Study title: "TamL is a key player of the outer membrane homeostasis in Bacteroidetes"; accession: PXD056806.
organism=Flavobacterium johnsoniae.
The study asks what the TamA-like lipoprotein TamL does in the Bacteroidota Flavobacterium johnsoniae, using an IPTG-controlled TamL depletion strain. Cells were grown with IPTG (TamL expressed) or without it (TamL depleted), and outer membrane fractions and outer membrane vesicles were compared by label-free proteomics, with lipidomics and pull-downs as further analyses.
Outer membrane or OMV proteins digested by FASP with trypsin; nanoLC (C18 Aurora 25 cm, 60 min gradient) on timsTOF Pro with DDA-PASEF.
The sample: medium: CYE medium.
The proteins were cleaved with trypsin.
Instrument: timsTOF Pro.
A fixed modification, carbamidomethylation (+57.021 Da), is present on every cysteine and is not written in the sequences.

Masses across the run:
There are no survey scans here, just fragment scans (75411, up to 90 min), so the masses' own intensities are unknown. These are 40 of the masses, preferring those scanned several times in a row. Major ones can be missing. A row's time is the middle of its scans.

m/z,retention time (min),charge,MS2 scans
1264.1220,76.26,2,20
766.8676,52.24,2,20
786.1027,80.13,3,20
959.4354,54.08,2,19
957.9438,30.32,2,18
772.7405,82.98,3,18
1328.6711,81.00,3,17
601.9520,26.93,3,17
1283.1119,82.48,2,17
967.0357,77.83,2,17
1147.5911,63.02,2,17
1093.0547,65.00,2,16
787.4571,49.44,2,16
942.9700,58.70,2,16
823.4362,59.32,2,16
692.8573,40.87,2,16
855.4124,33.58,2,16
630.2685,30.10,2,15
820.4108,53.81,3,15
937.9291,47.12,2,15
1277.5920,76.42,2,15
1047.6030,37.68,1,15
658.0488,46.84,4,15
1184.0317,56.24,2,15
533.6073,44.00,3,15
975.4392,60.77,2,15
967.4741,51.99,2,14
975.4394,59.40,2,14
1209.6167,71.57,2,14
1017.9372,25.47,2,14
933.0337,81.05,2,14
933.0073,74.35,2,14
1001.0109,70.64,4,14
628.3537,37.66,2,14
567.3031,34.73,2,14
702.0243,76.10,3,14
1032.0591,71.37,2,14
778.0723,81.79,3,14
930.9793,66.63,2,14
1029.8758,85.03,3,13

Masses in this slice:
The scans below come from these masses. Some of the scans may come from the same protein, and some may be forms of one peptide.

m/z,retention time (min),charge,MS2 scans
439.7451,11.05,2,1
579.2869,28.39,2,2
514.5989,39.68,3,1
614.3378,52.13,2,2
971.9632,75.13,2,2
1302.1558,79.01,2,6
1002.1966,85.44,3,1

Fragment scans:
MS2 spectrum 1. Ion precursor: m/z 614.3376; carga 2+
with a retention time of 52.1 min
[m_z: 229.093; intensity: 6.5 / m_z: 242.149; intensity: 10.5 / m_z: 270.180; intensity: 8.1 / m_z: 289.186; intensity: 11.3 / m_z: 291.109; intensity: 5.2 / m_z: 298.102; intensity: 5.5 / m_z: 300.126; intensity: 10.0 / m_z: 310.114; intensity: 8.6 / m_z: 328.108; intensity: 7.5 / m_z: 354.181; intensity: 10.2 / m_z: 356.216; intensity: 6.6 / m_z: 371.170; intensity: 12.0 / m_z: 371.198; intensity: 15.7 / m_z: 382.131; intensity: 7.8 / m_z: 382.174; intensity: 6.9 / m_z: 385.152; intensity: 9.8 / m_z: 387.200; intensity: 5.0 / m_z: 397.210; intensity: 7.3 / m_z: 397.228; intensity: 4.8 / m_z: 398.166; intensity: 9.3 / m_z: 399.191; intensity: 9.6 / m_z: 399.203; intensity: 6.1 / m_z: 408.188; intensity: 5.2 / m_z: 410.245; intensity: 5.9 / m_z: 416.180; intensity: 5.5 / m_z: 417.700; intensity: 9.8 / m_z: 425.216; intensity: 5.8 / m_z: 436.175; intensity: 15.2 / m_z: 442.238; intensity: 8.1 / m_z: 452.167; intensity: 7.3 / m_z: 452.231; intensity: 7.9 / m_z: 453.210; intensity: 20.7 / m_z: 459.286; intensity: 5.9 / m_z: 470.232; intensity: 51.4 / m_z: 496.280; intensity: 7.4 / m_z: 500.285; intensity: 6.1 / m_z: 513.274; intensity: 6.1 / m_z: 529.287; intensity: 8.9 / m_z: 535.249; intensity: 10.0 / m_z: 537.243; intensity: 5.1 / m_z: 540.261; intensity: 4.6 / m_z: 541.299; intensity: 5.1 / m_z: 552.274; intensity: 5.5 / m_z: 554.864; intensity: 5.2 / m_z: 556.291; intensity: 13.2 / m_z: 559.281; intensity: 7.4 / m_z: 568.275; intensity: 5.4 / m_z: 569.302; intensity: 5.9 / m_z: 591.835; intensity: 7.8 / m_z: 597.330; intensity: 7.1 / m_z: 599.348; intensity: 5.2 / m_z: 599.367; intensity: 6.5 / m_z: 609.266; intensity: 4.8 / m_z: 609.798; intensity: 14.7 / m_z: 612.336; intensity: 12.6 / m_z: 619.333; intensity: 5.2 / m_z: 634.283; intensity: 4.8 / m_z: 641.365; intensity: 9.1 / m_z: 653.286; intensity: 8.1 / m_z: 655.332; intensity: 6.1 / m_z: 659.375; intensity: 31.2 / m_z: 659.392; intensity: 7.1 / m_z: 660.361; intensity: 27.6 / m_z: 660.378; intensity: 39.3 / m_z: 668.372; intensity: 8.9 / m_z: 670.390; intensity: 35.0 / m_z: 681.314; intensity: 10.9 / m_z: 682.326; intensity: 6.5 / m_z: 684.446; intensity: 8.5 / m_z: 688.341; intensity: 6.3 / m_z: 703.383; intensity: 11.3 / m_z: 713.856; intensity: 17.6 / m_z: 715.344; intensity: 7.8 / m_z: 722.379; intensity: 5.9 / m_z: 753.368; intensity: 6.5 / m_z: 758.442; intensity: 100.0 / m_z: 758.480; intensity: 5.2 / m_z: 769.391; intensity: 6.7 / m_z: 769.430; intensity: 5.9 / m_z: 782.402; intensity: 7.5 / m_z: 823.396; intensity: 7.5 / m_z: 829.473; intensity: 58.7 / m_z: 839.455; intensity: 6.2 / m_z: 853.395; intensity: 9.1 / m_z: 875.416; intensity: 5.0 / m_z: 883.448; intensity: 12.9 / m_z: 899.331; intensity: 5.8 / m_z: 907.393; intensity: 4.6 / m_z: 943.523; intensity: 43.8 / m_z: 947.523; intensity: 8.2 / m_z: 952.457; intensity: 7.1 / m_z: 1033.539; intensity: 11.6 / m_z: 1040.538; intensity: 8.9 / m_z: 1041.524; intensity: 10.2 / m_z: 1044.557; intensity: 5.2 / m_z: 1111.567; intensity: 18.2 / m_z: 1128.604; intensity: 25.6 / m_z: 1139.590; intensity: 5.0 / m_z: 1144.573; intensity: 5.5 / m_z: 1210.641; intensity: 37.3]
Explained peaks:
  289.186 y3
  459.286 y5
  659.375 y7
  758.442 y8
  829.473 y9
  943.523 y10
  529.287 y11^2
  1128.604 y12
  399.203 b4
  470.232 b5
  569.302 b6
  769.391 b8
  641.365 y7-18
  1040.538 y11-17
  1111.567 y12-17
  556.291 y12-17^2
  382.174 b4-17
  452.231 b5-18
  453.210 b5-17
  552.274 b6-17
  681.314 b7-17
  442.238 a5
  242.149 int AVA
  371.170 int ANNA
Likeliest peptide: VANNAVEAVAAAK (very strong, 99%)
From: Succinate--CoA ligase [ADP-forming] subunit beta (sucC, A5FHX8)

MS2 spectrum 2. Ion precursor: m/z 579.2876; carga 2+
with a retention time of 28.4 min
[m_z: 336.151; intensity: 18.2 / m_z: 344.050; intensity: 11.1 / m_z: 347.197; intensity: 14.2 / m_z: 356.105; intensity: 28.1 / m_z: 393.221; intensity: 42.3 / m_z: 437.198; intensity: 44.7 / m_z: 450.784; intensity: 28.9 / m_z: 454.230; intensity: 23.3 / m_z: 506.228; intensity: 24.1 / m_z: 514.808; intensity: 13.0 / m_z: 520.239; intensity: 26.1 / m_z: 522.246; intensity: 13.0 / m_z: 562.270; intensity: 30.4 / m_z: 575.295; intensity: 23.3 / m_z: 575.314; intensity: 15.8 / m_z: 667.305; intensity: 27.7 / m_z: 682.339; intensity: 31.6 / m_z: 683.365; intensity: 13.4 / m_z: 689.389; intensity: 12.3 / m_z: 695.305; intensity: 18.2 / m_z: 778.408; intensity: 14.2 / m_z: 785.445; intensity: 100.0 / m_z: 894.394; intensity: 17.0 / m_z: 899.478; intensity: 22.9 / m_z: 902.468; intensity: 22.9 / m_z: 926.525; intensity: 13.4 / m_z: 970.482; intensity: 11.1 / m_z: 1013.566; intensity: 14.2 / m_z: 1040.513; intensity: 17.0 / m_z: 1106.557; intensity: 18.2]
Explained peaks:
  347.197 y3
  575.295 y5
  785.445 y7
  393.221 y7^2
  899.478 y8
  356.105 b3-17
  454.230 int ENPI
Likeliest peptide: EENPIEVEAK (strong, 90%)
From: Succinate--CoA ligase [ADP-forming] subunit beta (sucC, A5FHX8)

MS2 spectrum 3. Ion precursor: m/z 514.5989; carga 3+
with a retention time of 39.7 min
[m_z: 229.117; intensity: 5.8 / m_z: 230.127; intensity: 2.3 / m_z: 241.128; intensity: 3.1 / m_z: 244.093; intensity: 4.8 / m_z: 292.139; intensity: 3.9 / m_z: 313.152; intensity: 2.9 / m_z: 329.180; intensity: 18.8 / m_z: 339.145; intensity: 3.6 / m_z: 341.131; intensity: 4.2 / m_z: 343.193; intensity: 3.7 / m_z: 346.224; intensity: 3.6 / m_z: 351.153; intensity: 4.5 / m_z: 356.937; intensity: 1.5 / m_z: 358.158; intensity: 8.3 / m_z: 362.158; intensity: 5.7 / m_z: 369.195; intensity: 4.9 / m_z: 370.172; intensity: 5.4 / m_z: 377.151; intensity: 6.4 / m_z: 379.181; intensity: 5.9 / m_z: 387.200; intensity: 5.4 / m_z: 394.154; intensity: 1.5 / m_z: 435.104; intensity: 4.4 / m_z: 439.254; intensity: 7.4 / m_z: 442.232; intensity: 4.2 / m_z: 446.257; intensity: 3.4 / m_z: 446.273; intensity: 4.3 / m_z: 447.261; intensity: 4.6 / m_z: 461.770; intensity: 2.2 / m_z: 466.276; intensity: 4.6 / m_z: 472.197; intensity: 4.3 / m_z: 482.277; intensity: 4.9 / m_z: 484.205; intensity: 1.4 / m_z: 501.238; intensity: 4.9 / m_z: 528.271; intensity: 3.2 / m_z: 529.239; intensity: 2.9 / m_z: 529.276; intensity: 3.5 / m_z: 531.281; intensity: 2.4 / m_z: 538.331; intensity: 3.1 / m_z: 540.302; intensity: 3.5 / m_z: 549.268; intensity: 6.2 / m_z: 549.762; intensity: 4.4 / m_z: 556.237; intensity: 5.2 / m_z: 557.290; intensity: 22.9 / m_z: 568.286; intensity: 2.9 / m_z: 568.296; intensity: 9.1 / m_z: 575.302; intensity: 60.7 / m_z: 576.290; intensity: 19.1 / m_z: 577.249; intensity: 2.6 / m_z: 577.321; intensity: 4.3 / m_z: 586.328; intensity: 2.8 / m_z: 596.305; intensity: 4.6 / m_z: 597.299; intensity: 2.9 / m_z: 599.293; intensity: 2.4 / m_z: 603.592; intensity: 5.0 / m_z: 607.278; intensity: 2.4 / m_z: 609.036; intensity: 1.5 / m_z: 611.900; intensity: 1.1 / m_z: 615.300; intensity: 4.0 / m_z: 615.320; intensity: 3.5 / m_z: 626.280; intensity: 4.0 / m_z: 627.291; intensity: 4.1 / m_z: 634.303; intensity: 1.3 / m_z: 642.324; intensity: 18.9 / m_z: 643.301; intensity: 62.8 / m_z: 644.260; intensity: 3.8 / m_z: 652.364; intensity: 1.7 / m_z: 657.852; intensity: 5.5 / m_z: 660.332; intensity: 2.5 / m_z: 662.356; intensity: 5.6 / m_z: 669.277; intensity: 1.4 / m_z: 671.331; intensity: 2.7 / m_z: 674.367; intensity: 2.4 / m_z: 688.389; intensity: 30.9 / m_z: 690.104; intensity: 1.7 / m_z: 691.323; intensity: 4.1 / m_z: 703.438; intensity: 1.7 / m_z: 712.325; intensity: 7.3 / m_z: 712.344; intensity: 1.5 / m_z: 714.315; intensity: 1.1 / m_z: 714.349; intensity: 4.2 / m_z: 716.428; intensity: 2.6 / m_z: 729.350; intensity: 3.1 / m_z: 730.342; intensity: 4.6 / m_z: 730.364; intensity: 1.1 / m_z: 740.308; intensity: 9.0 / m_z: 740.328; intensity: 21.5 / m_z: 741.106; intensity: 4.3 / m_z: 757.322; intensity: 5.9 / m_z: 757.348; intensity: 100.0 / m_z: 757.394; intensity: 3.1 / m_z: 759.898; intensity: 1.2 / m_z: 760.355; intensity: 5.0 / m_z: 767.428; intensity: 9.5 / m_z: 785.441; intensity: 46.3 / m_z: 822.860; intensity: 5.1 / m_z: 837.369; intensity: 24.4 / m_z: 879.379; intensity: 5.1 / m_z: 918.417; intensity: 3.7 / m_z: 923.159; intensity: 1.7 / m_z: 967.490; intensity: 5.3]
Explained peaks:
  446.257 y4
  575.302 y5
  688.389 y6
  785.441 y7
  229.117 b2
  643.301 b5
  757.348 b6
  379.181 b6^2
  967.490 b8
  329.180 y3-18
  557.290 y5-18
  767.428 y7-18
  626.280 b5-17
  313.152 b5-18^2
  740.328 b6-17
  370.172 b6-18^2
  837.369 b7-17
  729.350 a6
  244.093 int EN
  439.254 int PIEV
  529.239 int REEN
  568.296 int PIEVE
Likeliest peptide: DIREENPIEVEAK (very strong, 99%)
From: Succinate--CoA ligase [ADP-forming] subunit beta (sucC, A5FHX8)

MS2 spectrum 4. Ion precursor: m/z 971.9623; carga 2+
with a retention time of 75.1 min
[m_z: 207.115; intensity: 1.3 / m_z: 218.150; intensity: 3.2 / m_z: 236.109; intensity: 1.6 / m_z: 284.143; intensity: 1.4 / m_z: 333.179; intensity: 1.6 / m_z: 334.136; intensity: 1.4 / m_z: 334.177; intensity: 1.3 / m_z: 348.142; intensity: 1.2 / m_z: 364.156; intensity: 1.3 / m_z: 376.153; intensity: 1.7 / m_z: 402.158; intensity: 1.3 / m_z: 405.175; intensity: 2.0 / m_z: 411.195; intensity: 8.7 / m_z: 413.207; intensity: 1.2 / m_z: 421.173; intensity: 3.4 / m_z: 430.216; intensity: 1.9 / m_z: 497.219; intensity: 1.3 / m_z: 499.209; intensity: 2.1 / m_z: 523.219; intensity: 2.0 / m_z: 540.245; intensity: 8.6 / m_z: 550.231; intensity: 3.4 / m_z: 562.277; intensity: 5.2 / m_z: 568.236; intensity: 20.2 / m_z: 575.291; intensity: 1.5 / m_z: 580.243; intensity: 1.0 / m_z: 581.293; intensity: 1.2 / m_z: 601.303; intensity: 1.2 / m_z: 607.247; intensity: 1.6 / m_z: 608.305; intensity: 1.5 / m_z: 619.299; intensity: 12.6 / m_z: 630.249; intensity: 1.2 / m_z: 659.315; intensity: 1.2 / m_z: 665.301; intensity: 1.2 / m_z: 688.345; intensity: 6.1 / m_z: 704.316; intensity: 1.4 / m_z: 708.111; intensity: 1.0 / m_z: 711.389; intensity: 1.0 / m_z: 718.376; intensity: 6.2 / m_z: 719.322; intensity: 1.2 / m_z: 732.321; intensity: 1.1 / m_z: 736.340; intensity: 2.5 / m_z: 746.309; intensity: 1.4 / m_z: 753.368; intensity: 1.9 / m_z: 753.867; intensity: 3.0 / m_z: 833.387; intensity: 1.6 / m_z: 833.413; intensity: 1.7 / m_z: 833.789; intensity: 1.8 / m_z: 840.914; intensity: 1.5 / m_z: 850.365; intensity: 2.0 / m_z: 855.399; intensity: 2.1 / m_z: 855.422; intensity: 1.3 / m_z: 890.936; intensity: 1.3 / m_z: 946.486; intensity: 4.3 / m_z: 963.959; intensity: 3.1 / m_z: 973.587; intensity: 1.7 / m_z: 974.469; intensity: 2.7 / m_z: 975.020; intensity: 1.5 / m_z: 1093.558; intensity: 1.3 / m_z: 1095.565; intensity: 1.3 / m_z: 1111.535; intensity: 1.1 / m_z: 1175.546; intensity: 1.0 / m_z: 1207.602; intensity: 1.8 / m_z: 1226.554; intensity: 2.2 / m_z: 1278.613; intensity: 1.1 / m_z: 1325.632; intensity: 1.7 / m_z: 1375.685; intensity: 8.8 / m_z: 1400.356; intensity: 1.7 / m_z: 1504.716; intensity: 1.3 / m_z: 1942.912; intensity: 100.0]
Explained peaks:
  218.150 y2
  333.179 y3
  562.277 y6
  619.299 y7
  718.376 y8
  833.413 y9
  946.486 y10
  1093.558 y11
  1207.602 y12
  1278.613 y13
  1375.685 y14
  688.345 y14^2
  1504.716 y15
  568.236 b5
  665.301 b6
  736.340 b7
  850.365 b8
  601.303 y7-18
  550.231 b5-18
  207.115 a2
  540.245 a5
  1942.912 prec
  405.175 int AGFE
Likeliest peptide: YAGFEPANFLDVGGTADAK (very strong, 99%)
From: Succinate--CoA ligase [ADP-forming] subunit beta (sucC, A5FHX8)

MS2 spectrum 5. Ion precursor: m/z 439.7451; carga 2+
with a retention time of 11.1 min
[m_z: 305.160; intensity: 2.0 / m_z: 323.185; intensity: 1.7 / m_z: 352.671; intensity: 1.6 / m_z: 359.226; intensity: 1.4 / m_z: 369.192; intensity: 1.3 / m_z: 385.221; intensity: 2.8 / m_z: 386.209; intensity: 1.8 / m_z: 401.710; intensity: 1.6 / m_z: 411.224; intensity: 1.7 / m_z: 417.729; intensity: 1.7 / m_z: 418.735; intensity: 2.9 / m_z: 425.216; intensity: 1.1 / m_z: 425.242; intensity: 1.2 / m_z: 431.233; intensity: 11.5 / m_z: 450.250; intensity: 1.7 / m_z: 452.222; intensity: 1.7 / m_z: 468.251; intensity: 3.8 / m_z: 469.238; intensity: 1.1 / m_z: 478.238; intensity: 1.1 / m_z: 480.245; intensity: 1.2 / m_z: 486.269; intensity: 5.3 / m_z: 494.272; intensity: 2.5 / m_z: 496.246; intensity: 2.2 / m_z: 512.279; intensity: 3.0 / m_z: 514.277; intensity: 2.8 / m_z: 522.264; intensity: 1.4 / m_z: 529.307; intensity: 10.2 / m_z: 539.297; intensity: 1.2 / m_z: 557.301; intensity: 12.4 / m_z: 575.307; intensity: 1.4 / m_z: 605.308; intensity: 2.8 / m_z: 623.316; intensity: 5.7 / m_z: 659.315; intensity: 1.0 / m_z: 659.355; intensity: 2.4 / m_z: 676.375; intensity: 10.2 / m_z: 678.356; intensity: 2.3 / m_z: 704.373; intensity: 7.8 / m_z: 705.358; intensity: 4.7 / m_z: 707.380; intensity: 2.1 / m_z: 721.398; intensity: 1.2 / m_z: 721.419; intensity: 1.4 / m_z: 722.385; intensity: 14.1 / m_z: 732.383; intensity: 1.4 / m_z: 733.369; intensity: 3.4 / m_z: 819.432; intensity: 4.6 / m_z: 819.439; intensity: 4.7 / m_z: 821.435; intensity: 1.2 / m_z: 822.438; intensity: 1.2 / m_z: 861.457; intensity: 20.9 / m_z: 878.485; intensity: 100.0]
Explained peaks:
  494.272 y4
  623.316 y5
  722.385 y6
  385.221 b3
  486.269 b4
  557.301 b5
  704.373 b6
  305.160 y2-17
  605.308 y5-18
  705.358 y6-17
  469.238 b4-17
  539.297 b5-18
  529.307 a5
  676.375 a6
  431.233 prec-17^2
  878.485 prec
Likeliest peptide: RVETAFR (very strong, 99%)
From: Succinate--CoA ligase [ADP-forming] subunit beta (sucC, A5FHX8)

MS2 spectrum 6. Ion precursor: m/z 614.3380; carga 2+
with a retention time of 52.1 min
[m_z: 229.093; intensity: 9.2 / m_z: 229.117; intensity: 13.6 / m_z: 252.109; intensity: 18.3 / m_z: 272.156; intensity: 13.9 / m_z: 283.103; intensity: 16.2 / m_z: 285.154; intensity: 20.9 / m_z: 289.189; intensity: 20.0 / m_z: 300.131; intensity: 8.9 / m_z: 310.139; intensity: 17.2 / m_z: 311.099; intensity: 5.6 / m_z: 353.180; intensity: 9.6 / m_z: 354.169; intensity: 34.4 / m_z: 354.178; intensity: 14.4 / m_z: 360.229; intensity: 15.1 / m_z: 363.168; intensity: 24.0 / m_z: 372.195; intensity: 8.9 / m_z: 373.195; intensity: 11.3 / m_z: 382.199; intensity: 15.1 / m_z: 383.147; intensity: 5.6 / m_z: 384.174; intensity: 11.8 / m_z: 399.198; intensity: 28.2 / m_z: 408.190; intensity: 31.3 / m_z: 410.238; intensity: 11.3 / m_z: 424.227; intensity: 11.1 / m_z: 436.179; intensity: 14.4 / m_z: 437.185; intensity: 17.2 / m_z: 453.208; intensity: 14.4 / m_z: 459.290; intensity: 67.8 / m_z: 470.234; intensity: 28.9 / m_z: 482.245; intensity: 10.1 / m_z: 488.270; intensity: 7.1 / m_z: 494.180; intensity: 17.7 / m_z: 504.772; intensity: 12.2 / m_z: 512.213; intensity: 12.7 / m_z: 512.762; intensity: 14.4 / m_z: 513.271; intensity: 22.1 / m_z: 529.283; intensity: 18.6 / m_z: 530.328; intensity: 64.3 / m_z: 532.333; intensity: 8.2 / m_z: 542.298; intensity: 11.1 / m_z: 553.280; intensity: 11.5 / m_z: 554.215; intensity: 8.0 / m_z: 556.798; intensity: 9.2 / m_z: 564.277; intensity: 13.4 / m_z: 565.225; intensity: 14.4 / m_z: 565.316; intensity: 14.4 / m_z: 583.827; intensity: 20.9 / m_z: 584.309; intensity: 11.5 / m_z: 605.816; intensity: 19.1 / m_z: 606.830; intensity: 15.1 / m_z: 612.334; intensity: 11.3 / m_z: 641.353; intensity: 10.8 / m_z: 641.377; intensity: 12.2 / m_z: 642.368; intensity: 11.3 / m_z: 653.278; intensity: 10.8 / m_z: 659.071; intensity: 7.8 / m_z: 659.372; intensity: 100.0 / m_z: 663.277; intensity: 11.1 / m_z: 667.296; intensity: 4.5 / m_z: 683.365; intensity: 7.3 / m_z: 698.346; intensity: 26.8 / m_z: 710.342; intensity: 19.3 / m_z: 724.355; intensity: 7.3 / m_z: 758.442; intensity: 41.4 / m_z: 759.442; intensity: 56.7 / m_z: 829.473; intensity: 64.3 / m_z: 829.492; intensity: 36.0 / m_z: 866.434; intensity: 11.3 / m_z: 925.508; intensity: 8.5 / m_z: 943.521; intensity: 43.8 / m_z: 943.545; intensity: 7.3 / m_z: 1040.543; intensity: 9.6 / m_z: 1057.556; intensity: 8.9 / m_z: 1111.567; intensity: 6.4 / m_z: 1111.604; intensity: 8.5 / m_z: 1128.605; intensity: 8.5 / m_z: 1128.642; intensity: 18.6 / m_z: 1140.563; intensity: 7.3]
The same precursor as scan 1 and at about the same time. The peaks in common include scan 1's y3, y5, y7, y8, y9, y10, y11^2 and y12.
Explained peaks:
  289.189 y3
  360.229 y4
  459.290 y5
  530.328 y6
  659.372 y7
  758.442 y8
  829.473 y9
  943.521 y10
  1057.556 y11
  529.283 y11^2
  1128.605 y12
  285.154 b3
  399.198 b4
  470.234 b5
  698.346 b7
  272.156 y3-17
  641.353 y7-18
  925.508 y10-18
  1040.543 y11-17
  1111.567 y12-17
  453.208 b5-17
  605.816 prec-17^2
  229.093 int NN
  229.117 int VE
  300.131 int ANN
Likeliest peptide: VANNAVEAVAAAK (very strong, 99%)
From: Succinate--CoA ligase [ADP-forming] subunit beta (sucC, A5FHX8)

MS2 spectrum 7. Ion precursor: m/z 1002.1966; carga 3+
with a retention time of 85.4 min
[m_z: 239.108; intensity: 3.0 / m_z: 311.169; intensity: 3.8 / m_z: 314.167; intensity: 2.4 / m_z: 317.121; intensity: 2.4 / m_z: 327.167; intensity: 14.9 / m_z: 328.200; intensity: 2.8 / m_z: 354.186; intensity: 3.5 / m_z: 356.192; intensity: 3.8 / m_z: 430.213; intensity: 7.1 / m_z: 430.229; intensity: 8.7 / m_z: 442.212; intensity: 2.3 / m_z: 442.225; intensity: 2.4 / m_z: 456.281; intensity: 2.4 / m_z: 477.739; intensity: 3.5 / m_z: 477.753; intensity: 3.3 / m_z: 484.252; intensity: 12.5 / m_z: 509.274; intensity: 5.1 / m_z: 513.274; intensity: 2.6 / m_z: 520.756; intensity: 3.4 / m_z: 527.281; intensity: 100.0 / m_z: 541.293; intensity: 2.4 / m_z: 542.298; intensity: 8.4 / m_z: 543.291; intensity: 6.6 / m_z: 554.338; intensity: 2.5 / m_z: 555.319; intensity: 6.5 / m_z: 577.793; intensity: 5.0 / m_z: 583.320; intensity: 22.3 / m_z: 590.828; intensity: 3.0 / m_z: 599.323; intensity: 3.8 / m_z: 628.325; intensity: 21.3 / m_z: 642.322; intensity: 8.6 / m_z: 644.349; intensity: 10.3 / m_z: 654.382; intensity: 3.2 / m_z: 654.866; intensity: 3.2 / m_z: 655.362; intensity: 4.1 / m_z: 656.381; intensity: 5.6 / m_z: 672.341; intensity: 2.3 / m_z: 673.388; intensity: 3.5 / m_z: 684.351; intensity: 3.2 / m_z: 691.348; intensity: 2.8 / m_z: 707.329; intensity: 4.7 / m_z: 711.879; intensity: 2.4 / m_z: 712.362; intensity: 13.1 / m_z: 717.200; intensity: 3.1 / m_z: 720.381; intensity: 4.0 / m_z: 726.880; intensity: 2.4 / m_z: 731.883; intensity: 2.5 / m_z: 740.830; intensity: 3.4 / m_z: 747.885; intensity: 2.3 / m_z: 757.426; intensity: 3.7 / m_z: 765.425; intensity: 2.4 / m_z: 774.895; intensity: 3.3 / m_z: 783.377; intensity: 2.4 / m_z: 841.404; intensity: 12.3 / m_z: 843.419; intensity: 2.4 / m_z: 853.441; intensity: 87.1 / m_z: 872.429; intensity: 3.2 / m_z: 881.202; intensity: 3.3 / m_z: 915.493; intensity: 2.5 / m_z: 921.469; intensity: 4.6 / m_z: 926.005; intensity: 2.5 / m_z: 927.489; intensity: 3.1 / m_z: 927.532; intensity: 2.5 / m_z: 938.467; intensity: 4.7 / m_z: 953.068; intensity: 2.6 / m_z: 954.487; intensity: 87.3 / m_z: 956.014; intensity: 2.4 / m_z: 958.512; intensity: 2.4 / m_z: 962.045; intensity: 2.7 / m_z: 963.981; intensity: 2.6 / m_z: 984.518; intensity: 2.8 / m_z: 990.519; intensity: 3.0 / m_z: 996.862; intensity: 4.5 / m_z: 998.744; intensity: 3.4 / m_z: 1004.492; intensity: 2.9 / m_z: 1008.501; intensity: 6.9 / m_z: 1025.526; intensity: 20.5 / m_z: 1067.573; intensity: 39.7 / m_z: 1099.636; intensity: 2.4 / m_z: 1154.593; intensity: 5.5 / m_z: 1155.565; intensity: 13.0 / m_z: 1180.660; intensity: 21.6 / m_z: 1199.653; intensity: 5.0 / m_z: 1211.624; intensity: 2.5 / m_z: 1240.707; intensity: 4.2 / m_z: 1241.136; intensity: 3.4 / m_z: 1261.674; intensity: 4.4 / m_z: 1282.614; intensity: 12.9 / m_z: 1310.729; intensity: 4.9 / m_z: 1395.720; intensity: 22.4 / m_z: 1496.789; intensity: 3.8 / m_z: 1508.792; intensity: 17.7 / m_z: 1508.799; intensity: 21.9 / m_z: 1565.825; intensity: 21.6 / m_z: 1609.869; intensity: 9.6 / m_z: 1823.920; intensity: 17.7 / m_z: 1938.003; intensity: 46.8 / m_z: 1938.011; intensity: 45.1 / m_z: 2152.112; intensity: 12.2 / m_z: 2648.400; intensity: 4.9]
Explained peaks:
  430.229 y4
  527.281 y5
  628.325 y6
  853.441 y8
  477.753 y9^2
  1067.573 y10
  1180.660 y11
  590.828 y11^2
  654.866 y12^2
  720.381 y13^2
  1496.789 y14
  1609.869 y15
  926.005 y17^2
  990.519 y18^2
  1211.624 y22^2
  356.192 b3
  484.252 b4
  583.320 b5
  712.362 b6
  841.404 b7
  954.487 b8
  1025.526 b9
  1282.614 b11
  1395.720 b12
  1508.799 b13
  1565.825 b14
  1938.003 b17
  2152.112 b19
  509.274 y5-18
  711.879 y13-17^2
  1008.501 b9-17
  328.200 a3
  327.167 int TPQ
  430.213 int IGMQ
  456.281 int QLIT
  655.362 y12^2 iso1
Likeliest peptide: NLQQVEELAEQIIGMQLITPQTPPEGK (very strong, 99%)
From: Succinate--CoA ligase [ADP-forming] subunit beta (sucC, A5FHX8)

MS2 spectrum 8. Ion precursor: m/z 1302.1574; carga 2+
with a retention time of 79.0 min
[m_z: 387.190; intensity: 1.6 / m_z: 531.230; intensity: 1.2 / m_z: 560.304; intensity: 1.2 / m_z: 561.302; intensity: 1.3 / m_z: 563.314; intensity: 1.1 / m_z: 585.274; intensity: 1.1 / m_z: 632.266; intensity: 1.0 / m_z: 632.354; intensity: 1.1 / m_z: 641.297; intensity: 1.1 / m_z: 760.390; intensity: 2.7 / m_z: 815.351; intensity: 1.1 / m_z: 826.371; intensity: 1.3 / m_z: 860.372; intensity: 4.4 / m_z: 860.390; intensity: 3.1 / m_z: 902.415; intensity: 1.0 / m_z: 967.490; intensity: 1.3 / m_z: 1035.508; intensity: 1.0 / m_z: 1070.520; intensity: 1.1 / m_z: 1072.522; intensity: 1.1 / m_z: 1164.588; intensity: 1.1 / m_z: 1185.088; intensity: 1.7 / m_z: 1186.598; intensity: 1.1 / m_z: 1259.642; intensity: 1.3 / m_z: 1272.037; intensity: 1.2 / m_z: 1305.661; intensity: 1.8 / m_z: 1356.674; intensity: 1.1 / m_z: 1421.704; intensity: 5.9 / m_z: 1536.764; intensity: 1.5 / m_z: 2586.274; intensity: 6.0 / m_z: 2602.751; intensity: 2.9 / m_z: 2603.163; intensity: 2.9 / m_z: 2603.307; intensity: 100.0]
Explained peaks:
  560.304 y5
  760.390 y7
  1035.508 y9
  860.390 b8
  1070.520 b10
  2603.307 prec
Likeliest peptide: ELIDNSGMPILSAVQFQEAADQVK (weak, 60%)
From: Succinate--CoA ligase [ADP-forming] subunit beta (sucC, A5FHX8), if the peptide is right

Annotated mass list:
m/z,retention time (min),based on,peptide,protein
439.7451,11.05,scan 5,RVETAFR,sucC
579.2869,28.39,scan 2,EENPIEVEAK,sucC
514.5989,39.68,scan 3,DIREENPIEVEAK,sucC
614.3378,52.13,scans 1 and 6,VANNAVEAVAAAK,sucC
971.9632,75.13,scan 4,YAGFEPANFLDVGGTADAK,sucC
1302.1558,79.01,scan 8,ELIDNSGMPILSAVQFQEAADQVK (uncertain),"sucC, if the peptide is right"
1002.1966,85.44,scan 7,NLQQVEELAEQIIGMQLITPQTPPEGK,sucC

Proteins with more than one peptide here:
- Scans 1, 2, 3, 4, 5, 6 and 7: 6 peptides of Succinate--CoA ligase [ADP-forming] subunit beta (sucC, A5FHX8). These scans cover residues 24-36, 69-95, 243-255 and 287-312 of its 397 residues. Scan 8 may belong here too.